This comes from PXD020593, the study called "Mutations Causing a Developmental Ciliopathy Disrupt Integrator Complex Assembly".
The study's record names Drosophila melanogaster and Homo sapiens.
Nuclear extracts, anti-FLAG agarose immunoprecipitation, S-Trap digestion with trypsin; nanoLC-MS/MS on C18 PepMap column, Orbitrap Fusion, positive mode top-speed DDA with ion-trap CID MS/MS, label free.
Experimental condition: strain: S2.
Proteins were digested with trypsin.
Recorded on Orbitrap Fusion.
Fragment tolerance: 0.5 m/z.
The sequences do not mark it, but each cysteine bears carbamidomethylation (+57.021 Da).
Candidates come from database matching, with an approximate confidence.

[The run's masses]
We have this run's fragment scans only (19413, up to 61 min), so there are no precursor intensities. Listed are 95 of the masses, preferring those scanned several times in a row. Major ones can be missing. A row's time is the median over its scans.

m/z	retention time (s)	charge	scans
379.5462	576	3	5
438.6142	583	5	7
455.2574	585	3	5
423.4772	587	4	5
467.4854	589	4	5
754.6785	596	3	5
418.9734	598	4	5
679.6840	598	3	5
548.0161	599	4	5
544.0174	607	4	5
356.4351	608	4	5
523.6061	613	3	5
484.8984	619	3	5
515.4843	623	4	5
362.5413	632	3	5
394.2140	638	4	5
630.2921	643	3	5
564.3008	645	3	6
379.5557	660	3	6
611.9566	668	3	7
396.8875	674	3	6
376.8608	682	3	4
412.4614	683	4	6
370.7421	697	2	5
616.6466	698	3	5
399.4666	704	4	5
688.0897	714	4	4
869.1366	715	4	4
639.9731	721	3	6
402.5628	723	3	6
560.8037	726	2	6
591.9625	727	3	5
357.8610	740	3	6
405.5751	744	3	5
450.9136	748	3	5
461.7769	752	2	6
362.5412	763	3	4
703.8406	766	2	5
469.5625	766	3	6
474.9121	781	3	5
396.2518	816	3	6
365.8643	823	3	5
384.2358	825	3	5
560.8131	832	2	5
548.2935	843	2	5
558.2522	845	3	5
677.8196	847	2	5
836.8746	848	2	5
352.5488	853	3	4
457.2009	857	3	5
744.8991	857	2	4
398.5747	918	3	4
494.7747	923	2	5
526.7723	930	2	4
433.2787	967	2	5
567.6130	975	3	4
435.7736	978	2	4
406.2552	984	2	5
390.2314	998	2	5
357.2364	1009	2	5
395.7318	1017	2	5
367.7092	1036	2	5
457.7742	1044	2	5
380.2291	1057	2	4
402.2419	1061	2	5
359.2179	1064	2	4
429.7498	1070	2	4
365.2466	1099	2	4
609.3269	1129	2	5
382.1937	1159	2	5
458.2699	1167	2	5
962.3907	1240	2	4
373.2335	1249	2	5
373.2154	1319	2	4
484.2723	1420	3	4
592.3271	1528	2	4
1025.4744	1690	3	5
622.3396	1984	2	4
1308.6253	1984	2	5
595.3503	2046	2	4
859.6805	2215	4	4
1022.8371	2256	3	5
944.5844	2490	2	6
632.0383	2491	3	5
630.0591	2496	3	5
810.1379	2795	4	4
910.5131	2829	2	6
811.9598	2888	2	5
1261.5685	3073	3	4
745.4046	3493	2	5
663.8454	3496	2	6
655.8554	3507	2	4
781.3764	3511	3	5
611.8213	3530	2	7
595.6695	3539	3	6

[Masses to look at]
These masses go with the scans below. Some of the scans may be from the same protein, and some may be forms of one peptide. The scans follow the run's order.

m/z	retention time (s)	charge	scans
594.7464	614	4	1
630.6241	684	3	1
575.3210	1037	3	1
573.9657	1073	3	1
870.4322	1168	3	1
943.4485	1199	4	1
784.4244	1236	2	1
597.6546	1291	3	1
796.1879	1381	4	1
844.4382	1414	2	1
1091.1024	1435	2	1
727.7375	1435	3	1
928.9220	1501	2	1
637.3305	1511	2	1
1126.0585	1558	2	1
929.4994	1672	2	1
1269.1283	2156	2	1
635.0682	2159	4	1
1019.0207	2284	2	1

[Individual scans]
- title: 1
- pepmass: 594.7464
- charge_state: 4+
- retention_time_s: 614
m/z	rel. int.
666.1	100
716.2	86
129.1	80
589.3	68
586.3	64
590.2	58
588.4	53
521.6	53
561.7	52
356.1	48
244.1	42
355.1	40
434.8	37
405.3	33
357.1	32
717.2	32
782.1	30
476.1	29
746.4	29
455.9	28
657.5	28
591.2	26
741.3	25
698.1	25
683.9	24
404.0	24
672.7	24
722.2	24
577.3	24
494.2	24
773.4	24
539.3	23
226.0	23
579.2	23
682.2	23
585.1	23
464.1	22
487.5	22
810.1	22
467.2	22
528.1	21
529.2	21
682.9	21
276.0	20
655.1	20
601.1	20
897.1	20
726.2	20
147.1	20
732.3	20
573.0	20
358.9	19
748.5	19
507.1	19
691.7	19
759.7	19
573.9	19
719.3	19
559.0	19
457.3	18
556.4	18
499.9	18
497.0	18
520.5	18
Peak identities: {"y1-H2O": 129.1, "y1": 147.1, "y2": 244.1, "b6^2": 358.9, "y3": 404.0, "y10^2": 586.3, "y11^2": 666.1, "b6": 716.2, "b6 13C": 717.2, "y13^2": 782.1}
Potential peptides:
- VSREEDPTMCDEGNTHNCPK [99%]

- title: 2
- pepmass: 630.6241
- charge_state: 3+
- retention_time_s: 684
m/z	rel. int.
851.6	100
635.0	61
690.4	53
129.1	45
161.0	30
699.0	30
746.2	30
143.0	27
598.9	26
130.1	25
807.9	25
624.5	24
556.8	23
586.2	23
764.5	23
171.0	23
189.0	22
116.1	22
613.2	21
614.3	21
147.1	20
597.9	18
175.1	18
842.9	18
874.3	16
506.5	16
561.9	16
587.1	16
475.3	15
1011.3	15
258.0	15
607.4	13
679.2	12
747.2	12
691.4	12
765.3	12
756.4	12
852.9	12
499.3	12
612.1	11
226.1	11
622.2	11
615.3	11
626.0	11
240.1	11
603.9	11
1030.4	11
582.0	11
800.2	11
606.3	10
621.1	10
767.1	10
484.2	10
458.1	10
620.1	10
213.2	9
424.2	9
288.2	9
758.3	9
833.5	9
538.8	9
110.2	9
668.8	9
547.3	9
Peak identities: {"immonium H": 110.2, "a2": 161.0, "b2-H2O": 171.0, "y1": 175.1, "b2": 189.0, "b3-H2O": 258.0, "y3-NH3": 458.1, "y3": 475.3, "y8^2": 506.5, "y9^2": 556.8, "y10^2": 606.3, "b6": 622.2, "y11^2": 635.0, "b7": 679.2, "y12^2": 699.0, "y6": 746.2, "y6 13C": 747.2, "y13^2": 764.5, "y14^2": 807.9, "y15^2": 851.6, "y7": 874.3, "y8": 1011.3}
Potential peptides:
- STSSMQGVTHQN(deam)GVYHR [80%]

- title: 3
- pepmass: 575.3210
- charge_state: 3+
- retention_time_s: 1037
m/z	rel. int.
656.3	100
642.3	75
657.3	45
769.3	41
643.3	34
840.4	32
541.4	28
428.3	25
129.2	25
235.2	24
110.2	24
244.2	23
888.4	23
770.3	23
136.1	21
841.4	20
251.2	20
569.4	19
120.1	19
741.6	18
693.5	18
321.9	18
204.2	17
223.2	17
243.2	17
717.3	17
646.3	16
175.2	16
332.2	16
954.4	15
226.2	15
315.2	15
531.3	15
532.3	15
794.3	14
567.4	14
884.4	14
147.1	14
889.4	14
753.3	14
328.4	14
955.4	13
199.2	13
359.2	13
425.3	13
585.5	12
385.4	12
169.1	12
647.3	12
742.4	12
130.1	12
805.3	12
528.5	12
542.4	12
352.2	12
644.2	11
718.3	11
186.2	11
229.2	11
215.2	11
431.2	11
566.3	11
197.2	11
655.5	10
Peak identities: {"y1": 147.1, "y2": 204.2, "y3": 332.2, "b4": 428.3, "y4": 431.2, "b5": 541.4, "b5 13C": 542.4, "precursor-H2O^3": 569.4, "y6": 642.3, "y6 13C": 643.3, "b6": 656.3, "b6 13C": 657.3, "b7": 769.3, "y7": 770.3, "b8": 840.4, "b8 13C": 841.4, "y8": 884.4, "b9": 954.4}
Potential peptides:
- RATVIDLANQPNVQGK [99%]

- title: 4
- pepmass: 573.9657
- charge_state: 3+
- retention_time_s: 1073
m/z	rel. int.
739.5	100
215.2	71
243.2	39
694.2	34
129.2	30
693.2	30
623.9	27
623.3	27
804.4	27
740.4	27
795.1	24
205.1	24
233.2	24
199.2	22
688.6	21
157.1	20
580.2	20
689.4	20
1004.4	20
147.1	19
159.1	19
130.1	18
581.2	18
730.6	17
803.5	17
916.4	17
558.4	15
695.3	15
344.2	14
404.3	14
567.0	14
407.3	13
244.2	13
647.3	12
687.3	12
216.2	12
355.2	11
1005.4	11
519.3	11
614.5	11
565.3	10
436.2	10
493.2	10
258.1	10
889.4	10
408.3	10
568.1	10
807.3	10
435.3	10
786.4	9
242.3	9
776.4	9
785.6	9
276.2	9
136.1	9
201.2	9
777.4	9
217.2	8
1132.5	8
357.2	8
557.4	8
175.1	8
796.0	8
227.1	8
Peak identities: {"y1-H2O": 129.2, "y1": 147.1, "a2": 215.2, "b2": 243.2, "y2-H2O": 258.1, "y2": 276.2, "b3": 344.2, "y3": 404.3, "y4": 519.3, "y9^2": 567.0, "y10^2": 623.3, "y5": 647.3, "y12^2": 739.5, "y6": 776.4, "y7": 889.4, "y8": 1004.4, "y8 13C": 1005.4, "y9": 1132.5}
Potential peptides:
- LETMLQDLEKDKEK [99%]

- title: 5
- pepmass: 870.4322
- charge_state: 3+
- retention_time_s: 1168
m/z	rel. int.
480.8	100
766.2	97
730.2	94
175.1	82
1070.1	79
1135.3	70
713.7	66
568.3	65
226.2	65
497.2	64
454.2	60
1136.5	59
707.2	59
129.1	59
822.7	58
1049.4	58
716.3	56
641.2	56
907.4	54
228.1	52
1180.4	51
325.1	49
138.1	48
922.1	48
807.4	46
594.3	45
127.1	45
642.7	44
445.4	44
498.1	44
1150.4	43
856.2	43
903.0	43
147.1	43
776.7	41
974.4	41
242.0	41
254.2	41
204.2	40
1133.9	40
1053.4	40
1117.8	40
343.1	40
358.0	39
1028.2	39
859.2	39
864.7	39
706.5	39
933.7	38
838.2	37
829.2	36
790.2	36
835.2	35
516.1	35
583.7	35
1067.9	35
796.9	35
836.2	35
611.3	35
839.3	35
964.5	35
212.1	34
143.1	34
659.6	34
Peak identities: {"y1": 175.1, "b9^2": 454.2, "y4": 497.2, "y18^3 or y11^2": 568.3, "b7": 707.2, "y15^2": 730.2, "y7": 766.2, "precursor-H2O^3": 864.7, "b9": 907.4, "b11": 1049.4, "y11": 1135.3, "y11 13C": 1136.5, "b12": 1150.4}
Potential peptides:
- HNN(deam)GGLLVTAATPGVAPNSAPGDANHR [55%]
- HN(deam)NGGLLVTAATPGVAPNSAPGDANHR [20%]
The peaks do not settle the modification site.

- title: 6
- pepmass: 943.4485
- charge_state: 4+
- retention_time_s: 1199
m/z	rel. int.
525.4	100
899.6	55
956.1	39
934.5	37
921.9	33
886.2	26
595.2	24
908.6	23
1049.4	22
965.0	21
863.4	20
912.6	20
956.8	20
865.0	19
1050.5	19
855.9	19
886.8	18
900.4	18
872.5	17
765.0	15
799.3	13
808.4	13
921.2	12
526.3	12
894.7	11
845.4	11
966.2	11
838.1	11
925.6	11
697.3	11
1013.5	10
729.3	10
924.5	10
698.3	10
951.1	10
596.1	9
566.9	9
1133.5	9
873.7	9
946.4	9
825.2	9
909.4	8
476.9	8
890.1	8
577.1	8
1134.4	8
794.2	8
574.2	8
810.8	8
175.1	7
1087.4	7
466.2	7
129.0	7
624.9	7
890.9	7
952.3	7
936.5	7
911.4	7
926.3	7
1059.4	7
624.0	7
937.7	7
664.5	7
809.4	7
Peak identities: {"y9^2": 476.9, "y10^2": 525.4, "b5": 574.2, "b13^2": 729.3, "b14^2": 765.0, "b15^2": 808.4, "b16^2": 865.0, "b17-H2O^2": 899.6, "b17^2": 908.6, "y18-H2O^2": 912.6, "y18^2": 921.9, "b8": 926.3, "y9-H2O or b27-H2O^3": 934.5, "b18-H2O^2": 956.1, "b18^2": 965.0, "b9 or b19^2": 1013.5, "y10": 1049.4, "y11-NH3": 1133.5, "y11-NH3 13C": 1134.4}
Potential peptides:
- RSTNDSQHSTQSQASLSLPPPSSEPTPPAGASYMQK via the M+1 peak [90%]

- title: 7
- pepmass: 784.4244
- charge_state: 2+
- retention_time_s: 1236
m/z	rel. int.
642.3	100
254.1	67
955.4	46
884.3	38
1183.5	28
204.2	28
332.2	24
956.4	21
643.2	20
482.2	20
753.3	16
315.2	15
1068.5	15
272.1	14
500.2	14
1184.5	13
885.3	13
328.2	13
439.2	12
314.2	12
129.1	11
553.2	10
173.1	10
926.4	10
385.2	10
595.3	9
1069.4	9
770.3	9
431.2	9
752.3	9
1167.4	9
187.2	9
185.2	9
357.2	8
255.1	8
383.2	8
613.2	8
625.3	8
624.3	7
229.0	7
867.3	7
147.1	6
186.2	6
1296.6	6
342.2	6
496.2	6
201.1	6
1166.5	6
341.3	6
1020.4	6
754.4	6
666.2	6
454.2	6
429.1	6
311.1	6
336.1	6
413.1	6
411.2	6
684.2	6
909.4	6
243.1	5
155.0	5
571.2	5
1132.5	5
Compared with scan 3, this peptide measures about 156.11 Da lighter. Recurring here: that scan's y1, y2, y3, y4, y6, y7 and y8. Shifted by that mass: that scan's b4 to 272.1 (b3 here), b5 to 385.2 (b4 here), b6 to 500.2 (b5 here), b7 to 613.2 (b6 here), b8 to 684.2 (b7 here).
Peak identities: {"y1-H2O": 129.1, "y1": 147.1, "b2-H2O": 155.0, "b2": 173.1, "y2": 204.2, "b3-H2O": 254.1, "b3": 272.1, "y3-H2O": 314.2, "y3-NH3": 315.2, "y3": 332.2, "a4": 357.2, "b4": 385.2, "y4-H2O": 413.1, "y4": 431.2, "b5-H2O": 482.2, "b5": 500.2, "b6-H2O": 595.3, "b6": 613.2, "y6-H2O": 624.3, "y6-NH3": 625.3, "y6": 642.3, "y6 13C": 643.2, "b7-H2O": 666.2, "b7": 684.2, "y7-NH3": 753.3, "y7-NH3 13C": 754.4, "y7": 770.3, "y8-NH3": 867.3, "y8": 884.3, "y8 13C": 885.3, "b9-NH3": 909.4, "b9": 926.4, "y9": 955.4, "y9 13C": 956.4, "y10": 1068.5, "y10 13C": 1069.4, "y11-NH3": 1166.5, "y11": 1183.5, "y11 13C": 1184.5, "y12": 1296.6}
Potential peptides:
- ATVIDLANQPNVQGK [99%]

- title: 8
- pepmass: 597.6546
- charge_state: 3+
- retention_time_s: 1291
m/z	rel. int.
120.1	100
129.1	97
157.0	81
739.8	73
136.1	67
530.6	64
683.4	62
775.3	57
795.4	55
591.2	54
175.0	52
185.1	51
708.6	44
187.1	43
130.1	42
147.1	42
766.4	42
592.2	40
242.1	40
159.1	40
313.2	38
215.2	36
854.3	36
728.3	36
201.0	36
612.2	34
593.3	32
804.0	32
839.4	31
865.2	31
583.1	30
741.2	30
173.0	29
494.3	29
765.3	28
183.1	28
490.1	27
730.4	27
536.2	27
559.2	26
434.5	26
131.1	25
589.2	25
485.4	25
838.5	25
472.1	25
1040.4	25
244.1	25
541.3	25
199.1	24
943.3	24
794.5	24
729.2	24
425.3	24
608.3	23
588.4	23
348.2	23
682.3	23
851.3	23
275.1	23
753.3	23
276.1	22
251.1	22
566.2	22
Peak identities: {"immonium F": 120.1, "a2 or y1-H2O": 157.0, "y1": 175.0, "b2": 185.1, "b3": 313.2, "y8^2": 490.1, "y4": 494.3, "y13^3": 536.2, "y5": 591.2, "b6-H2O": 682.3, "y11^2": 683.4, "y6": 728.3, "y12^2": 739.8, "y13^2": 804.0, "y7": 865.2}
Potential peptides:
- ALQLCNIIHHPTFAR [99%]

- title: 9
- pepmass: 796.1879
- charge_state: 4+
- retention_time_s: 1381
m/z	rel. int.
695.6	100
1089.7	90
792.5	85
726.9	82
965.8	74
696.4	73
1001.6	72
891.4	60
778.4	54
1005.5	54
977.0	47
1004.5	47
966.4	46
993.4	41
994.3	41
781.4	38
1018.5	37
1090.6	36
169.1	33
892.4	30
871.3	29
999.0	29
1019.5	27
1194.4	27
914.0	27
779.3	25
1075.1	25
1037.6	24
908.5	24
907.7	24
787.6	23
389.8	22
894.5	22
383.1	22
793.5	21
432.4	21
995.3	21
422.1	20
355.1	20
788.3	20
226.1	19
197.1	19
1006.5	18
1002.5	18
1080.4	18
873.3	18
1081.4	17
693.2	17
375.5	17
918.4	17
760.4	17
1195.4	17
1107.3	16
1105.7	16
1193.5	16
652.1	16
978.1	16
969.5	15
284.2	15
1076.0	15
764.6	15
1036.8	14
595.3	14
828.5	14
Peak identities: {"b2-H2O": 197.1, "b7^2": 389.8, "y21^3": 726.9, "b7-H2O": 760.4, "b15^2 or y22^3": 764.6, "b7": 778.4, "b7 13C": 779.3, "y7": 781.4, "y14^2": 792.5, "y16^2 or b25^3": 871.3, "b8-H2O": 873.3, "b8": 891.4, "b8 13C": 892.4, "y8": 894.5, "y18^2": 977.0, "y9": 993.4, "b9": 1004.5, "y19^2": 1005.5, "y21^2": 1089.7}
Potential peptides:
- TIGHQQLIIPAGPNSAPPQHMVIPLHTSVK [90%]

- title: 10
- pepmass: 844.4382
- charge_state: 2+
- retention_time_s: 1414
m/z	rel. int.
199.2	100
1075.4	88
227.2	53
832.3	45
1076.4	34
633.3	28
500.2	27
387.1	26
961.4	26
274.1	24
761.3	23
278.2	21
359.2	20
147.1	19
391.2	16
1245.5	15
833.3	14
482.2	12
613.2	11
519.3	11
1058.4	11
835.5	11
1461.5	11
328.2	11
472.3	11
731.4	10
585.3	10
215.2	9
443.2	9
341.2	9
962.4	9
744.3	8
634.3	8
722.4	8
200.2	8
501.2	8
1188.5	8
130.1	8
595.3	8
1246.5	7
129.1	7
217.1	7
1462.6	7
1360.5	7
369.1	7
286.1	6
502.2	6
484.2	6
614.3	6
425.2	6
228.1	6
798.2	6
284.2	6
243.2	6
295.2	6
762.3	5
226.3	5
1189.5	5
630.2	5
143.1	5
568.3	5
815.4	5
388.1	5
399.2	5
Peak identities: {"y1-H2O": 129.1, "y1-NH3": 130.1, "y1": 147.1, "a2": 199.2, "b2": 227.2, "y2": 278.2, "b3": 328.2, "y3": 391.2, "b4-H2O": 425.2, "b4": 443.2, "a5 or y8-H2O^2": 472.3, "b5-H2O": 482.2, "b5": 500.2, "y4": 519.3, "a6": 585.3, "b6-H2O": 595.3, "b6": 613.2, "b6 13C": 614.3, "y5": 633.3, "y5 13C": 634.3, "y13-H2O^2": 722.4, "y13^2": 731.4, "y6-NH3": 744.3, "y6": 761.3, "y6 13C": 762.3, "y7-NH3": 815.4, "y7": 832.3, "y7 13C": 833.3, "precursor-H2O^2": 835.5, "y8": 961.4, "y8 13C": 962.4, "y9-NH3": 1058.4, "y9": 1075.4, "y9 13C": 1076.4, "y10": 1188.5, "y10 13C": 1189.5, "y11": 1245.5, "y11 13C": 1246.5, "y12": 1360.5, "y13": 1461.5, "y13 13C": 1462.6}
Potential peptides:
- IITDGINEAQNQLMK [99%]

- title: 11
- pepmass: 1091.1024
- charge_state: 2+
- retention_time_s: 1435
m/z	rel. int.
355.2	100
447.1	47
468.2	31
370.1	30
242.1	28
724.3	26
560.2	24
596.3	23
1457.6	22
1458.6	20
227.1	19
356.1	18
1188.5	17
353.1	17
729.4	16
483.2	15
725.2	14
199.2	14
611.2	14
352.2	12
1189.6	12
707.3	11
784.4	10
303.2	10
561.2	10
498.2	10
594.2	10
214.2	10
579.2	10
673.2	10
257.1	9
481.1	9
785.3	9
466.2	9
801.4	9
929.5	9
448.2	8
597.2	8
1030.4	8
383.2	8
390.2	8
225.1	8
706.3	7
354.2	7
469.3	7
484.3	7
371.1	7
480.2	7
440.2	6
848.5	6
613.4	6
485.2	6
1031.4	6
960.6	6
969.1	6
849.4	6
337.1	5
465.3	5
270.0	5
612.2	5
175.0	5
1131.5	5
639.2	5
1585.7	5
Peak identities: {"y1": 175.0, "a2": 199.2, "b2": 227.1, "y3": 303.2, "b3-H2O": 337.1, "b3": 355.2, "b3 13C": 356.1, "y4": 390.2, "a4": 440.2, "y5": 447.1, "y5 13C": 448.2, "b4": 468.2, "b4 13C": 469.3, "y6": 560.2, "y6 13C": 561.2, "b5-NH3": 579.2, "b5": 596.3, "b5 13C": 597.2, "y7": 673.2, "b6-H2O": 706.3, "b6-NH3": 707.3, "b6": 724.3, "b6 13C": 725.2, "y15^2": 729.4, "y8-NH3 or y16-H2O^2": 784.4, "y8": 801.4, "y17-H2O^2": 848.5, "y9": 929.5, "y19-H2O^2": 969.1, "y10": 1030.4, "y10 13C": 1031.4, "y11": 1131.5, "y12": 1188.5, "y12 13C": 1189.6, "y15": 1457.6, "y15 13C": 1458.6, "y16": 1585.7}
Potential peptides:
- IIQLQQPATGTTQQIIGSGAR [99%]

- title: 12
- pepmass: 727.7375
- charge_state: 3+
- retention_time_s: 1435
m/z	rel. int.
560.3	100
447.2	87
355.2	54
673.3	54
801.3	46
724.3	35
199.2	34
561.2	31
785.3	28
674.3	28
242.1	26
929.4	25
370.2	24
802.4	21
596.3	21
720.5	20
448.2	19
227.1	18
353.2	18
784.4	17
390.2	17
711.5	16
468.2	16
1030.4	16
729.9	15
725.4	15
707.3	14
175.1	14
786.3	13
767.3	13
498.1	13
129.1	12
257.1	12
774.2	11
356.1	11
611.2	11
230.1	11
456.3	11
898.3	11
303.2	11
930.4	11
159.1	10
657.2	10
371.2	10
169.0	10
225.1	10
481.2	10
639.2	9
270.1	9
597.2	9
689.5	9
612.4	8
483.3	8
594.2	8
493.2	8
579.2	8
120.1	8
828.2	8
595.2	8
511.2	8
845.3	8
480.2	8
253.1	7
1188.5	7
Same neutral mass as scan 11, at another charge and at about the same time. The peaks in common include scan 11's y4, y5, y6, y7, y8, y9, y10 and y12.
Peak identities: {"y1": 175.1, "a2": 199.2, "b2": 227.1, "y3": 303.2, "b3": 355.2, "b3 13C": 356.1, "y4": 390.2, "y5": 447.2, "y5 13C": 448.2, "b4": 468.2, "y6": 560.3, "y6 13C": 561.2, "b5": 596.3, "b5 13C": 597.2, "y7": 673.3, "y7 13C": 674.3, "b6-NH3": 707.3, "y15-H2O^2": 720.5, "b6": 724.3, "b6 13C": 725.4, "y16-H2O^2 or y8-NH3": 784.4, "y8": 801.3, "y8 13C": 802.4, "y9": 929.4, "y9 13C": 930.4, "y10": 1030.4, "y12": 1188.5}
Potential peptides:
- IIQLQQPATGTTQQIIGSGAR [99%]

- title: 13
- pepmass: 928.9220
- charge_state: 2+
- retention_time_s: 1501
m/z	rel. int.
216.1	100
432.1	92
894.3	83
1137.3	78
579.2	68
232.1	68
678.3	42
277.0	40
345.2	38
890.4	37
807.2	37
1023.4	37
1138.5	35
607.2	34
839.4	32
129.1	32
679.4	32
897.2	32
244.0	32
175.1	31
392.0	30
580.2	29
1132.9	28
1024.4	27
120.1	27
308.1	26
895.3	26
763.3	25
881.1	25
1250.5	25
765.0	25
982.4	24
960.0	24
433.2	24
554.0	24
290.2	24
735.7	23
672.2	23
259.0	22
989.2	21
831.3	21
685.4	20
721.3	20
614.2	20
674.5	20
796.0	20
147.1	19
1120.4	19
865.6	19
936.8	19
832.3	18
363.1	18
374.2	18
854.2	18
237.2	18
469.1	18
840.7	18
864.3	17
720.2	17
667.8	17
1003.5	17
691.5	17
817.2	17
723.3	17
Peak identities: {"immonium F": 120.1, "y1": 175.1, "b2": 216.1, "y2": 232.1, "y3": 345.2, "b3": 363.1, "y4": 432.1, "y4 13C": 433.2, "y5": 579.2, "y5 13C": 580.2, "b5": 607.2, "y6": 678.3, "b6": 720.2, "y7": 807.2, "b7-NH3": 817.2, "y8": 894.3, "y8 13C": 895.3, "y9": 1023.4, "y9 13C": 1024.4, "y10-NH3": 1120.4, "y10": 1137.3, "y10 13C": 1138.5, "y11": 1250.5}
Potential peptides:
- SQM(ox)EDLNESEVFSLGR [99%]

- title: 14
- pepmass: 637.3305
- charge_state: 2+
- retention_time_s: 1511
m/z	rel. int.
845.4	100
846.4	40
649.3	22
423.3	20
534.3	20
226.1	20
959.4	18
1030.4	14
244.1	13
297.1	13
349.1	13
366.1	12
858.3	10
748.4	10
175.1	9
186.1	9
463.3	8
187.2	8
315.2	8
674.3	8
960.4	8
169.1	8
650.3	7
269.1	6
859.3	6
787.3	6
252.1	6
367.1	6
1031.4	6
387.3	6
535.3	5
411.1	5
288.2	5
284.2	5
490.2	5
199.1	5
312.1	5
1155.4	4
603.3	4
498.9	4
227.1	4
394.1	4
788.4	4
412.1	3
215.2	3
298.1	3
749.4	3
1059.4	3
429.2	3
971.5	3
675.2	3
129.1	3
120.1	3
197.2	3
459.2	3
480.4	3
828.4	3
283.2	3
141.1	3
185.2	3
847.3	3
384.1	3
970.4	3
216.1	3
Peak identities: {"immonium F": 120.1, "y1": 175.1, "b2-H2O": 226.1, "b2": 244.1, "y2": 288.2, "b3-H2O": 297.1, "b3": 315.2, "y6-H2O^2 or y6-NH3^2": 366.1, "y3": 387.3, "b4-H2O": 411.1, "y7^2": 423.3, "b4": 429.2, "y8^2": 480.4, "y4": 534.3, "y4 13C": 535.3, "y5": 649.3, "y5 13C": 650.3, "y6": 748.4, "y6 13C": 749.4, "y7-NH3": 828.4, "y7": 845.4, "y7 13C": 846.4, "y8": 959.4, "y8 13C": 960.4, "y9": 1030.4, "y9 13C": 1031.4}
Potential peptides:
- ENANPVDFVIR [99%]

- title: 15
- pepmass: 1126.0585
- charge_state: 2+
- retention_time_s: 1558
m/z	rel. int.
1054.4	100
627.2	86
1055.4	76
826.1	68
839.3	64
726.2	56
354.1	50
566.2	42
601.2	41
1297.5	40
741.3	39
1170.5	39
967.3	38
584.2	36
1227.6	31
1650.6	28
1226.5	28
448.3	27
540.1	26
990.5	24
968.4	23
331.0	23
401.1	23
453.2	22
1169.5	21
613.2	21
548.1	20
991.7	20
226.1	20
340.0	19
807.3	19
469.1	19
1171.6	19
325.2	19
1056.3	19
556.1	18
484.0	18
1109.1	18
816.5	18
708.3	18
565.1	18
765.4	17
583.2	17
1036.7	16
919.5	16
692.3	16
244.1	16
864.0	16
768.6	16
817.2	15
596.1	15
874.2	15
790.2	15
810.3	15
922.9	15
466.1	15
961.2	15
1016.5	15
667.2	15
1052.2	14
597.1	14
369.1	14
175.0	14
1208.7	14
Peak identities: {"y1": 175.0, "a4": 331.0, "y3": 453.2, "b6-H2O": 469.1, "y4": 540.1, "b7-H2O": 583.2, "b7-NH3": 584.2, "b7": 601.2, "y5": 627.2, "y6-H2O": 708.3, "y6": 726.2, "y16^2 or b9": 826.1, "y7": 839.3, "y9": 967.3, "y9 13C": 968.4, "y10": 1054.4, "y10 13C": 1055.4, "a13": 1169.5, "y12": 1226.5, "y13": 1297.5, "y16": 1650.6}
Potential peptides:
- VTTGAGNPQQATASGALVSSFMR [99%]

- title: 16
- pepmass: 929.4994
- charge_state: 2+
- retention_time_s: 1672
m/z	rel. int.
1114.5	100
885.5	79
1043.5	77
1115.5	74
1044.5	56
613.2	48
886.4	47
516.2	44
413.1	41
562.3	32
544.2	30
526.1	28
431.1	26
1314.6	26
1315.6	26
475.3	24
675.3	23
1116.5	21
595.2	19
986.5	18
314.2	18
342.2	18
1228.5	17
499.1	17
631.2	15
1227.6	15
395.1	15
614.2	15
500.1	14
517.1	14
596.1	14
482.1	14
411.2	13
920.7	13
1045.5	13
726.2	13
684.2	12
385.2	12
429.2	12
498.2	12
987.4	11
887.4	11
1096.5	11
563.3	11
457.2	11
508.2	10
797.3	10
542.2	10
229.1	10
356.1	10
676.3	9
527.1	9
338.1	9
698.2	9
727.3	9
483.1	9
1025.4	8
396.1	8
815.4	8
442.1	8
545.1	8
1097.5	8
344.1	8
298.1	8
Peak identities: {"y3-NH3": 344.1, "b6-H2O": 413.1, "b6": 431.1, "y5-H2O": 457.2, "y5": 475.3, "a7": 516.2, "b7-H2O": 526.1, "b7-H2O 13C": 527.1, "b7": 544.2, "y6": 562.3, "y6 13C": 563.3, "b8-H2O": 613.2, "b8-H2O 13C": 614.2, "b8": 631.2, "y7": 675.3, "y7 13C": 676.3, "b9-H2O": 726.2, "b10-H2O": 797.3, "b10": 815.4, "y9": 885.5, "y9 13C": 886.4, "precursor-H2O^2": 920.7, "y10": 986.5, "y10 13C": 987.4, "y11": 1043.5, "y11 13C": 1044.5, "y12": 1114.5, "y12 13C": 1115.5, "y13": 1227.6, "y14": 1314.6, "y14 13C": 1315.6}
Potential peptides:
- SDGGGGISIAGTPILSGGTIK [99%]

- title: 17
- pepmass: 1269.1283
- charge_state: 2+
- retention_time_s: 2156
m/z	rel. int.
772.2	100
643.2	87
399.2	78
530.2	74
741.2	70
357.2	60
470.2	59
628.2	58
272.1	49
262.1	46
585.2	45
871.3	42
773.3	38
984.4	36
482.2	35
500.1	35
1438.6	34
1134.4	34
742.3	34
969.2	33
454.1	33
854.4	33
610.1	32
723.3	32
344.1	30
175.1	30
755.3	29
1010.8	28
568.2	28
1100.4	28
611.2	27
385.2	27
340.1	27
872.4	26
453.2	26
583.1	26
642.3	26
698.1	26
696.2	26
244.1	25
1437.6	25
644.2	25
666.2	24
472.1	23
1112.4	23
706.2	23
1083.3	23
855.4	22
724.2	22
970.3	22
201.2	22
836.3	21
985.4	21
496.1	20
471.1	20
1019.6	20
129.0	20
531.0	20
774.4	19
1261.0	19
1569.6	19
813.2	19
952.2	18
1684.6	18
Peak identities: {"a2": 129.0, "y1": 175.1, "a3 or y2-H2O": 244.1, "y2": 262.1, "b3": 272.1, "b4": 385.2, "y3": 399.2, "a5": 472.1, "b5-H2O": 482.2, "b5": 500.1, "y4": 530.2, "y4 13C": 531.0, "b6-H2O": 610.1, "b6": 628.2, "y5": 643.2, "y5 13C": 644.2, "b7-H2O": 723.3, "b7": 741.2, "b7 13C": 742.3, "y6-NH3": 755.3, "y6": 772.2, "y6 13C": 773.3, "b8-H2O": 836.3, "b8": 854.4, "b8 13C": 855.4, "y7": 871.3, "y7 13C": 872.4, "y8": 984.4, "y8 13C": 985.4, "y17^2": 1019.6, "b10-NH3": 1083.3, "b10": 1100.4, "y9": 1112.4, "precursor-NH3^2": 1261.0, "y12": 1437.6}
Potential peptides:
- GVDLDQLLDMPNNQLVELMHSR [99%]

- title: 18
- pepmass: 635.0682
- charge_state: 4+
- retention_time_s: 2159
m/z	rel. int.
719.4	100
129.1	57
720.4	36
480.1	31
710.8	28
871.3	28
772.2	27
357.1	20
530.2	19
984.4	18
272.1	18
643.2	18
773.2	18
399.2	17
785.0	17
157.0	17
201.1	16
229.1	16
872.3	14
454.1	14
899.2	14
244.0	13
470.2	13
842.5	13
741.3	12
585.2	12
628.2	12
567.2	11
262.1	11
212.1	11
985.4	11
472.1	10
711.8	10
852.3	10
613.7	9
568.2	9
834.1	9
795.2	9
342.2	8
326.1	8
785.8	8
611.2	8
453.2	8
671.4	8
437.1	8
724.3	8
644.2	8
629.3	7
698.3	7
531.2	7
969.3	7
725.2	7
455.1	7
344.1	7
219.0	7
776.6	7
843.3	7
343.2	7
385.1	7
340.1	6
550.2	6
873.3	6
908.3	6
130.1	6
The same neutral mass as scan 17, in a different charge state and at about the same time. Shared peaks include that scan's b7, y2, y3, y4, y5, y6, y7 and y8.
Peak identities: {"a2": 129.1, "b2": 157.0, "a3 or y2-H2O": 244.0, "y2": 262.1, "b3": 272.1, "a4": 357.1, "b4": 385.1, "y3": 399.2, "a5": 472.1, "y12^3": 480.1, "y4": 530.2, "y4 13C": 531.2, "b6-NH3": 611.2, "b6": 628.2, "y5": 643.2, "y5 13C": 644.2, "y12^2": 719.4, "b7-NH3": 724.3, "b7": 741.3, "y6": 772.2, "y6 13C": 773.2, "y13^2": 785.0, "y14^2": 842.5, "y7": 871.3, "y7 13C": 872.3, "y15^2": 899.2, "b9": 969.3, "y8": 984.4, "y8 13C": 985.4}
Potential peptides:
- GVDLDQLLDMPNNQLVELMHSR [99%]

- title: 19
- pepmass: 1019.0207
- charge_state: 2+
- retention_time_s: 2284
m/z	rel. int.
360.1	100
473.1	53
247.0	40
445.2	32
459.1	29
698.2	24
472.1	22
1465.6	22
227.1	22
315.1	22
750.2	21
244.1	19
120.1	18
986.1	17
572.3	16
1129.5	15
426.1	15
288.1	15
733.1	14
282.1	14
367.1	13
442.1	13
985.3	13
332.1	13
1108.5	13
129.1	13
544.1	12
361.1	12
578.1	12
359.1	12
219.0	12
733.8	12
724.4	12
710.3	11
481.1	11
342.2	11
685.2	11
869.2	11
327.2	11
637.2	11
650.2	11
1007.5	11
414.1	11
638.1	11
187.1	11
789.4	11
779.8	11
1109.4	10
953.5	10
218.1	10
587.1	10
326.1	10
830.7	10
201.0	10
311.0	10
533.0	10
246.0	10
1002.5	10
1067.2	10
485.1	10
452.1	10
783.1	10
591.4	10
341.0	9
Peak identities: {"y1-H2O": 129.1, "a2": 219.0, "b2": 247.0, "a3": 332.1, "b3": 360.1, "b3 13C": 361.1, "a4": 445.2, "b4": 473.1, "y4": 481.1, "b5": 572.3, "y6": 637.2, "y7": 750.2, "y15^2": 783.1, "y10": 1007.5, "y11": 1108.5, "y11 13C": 1109.4, "y14": 1465.6}
Potential peptides:
- N(deam)MIIVPEMTGSIIGVYNGK [95%]

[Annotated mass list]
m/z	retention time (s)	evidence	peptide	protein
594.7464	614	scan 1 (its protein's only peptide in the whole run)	VSREEDPTMCDEGNTHNCPK	AT04824p (Q8MZF5) (rests on one peptide)
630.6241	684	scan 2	STSSMQGVTHQN(deam)GVYHR (uncertain)	Hml, if the peptide is right
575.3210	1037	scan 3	RATVIDLANQPNVQGK	Sap130
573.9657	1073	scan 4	LETMLQDLEKDKEK	Sap130
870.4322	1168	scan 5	HNN(deam)GGLLVTAATPGVAPNSAPGDANHR (uncertain)	Sap130, if the peptide is right
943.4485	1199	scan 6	RSTNDSQHSTQSQASLSLPPPSSEPTPPAGASYMQK via the M+1 peak	Sap130
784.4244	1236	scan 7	ATVIDLANQPNVQGK	Sap130
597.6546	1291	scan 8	ALQLCNIIHHPTFAR	Hml
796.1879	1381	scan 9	TIGHQQLIIPAGPNSAPPQHMVIPLHTSVK	Sap130
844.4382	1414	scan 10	IITDGINEAQNQLMK	Sap130
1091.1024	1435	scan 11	IIQLQQPATGTTQQIIGSGAR	Sap130
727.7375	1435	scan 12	IIQLQQPATGTTQQIIGSGAR	Sap130
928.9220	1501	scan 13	SQM(ox)EDLNESEVFSLGR	Sap130
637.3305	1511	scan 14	ENANPVDFVIR	Sap130
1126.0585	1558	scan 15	VTTGAGNPQQATASGALVSSFMR	Sap130
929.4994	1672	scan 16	SDGGGGISIAGTPILSGGTIK	Sap130
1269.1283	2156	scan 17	GVDLDQLLDMPNNQLVELMHSR	RpS15
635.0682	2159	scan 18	GVDLDQLLDMPNNQLVELMHSR	RpS15
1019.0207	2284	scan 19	N(deam)MIIVPEMTGSIIGVYNGK	RpS15

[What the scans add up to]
- Scans 3, 4, 6, 7, 9, 10, 11, 12, 13, 14, 15 and 16: 11 peptides of Sin3A-associated protein 130, isoform A (Sap130, Q9XZ09). These scans cover residues 38-58, 427-447, 709-761, 985-1020, 1058-1068, 1103-1118, 1129-1158 and 1178-1192 of its 1219 residues. Scan 5 may belong here too.
- Scans 17, 18 and 19: 2 peptides of 40S ribosomal protein S15 (RpS15, Q7JZW2). These scans cover residues 22-43 and 85-103 of its 148 residues.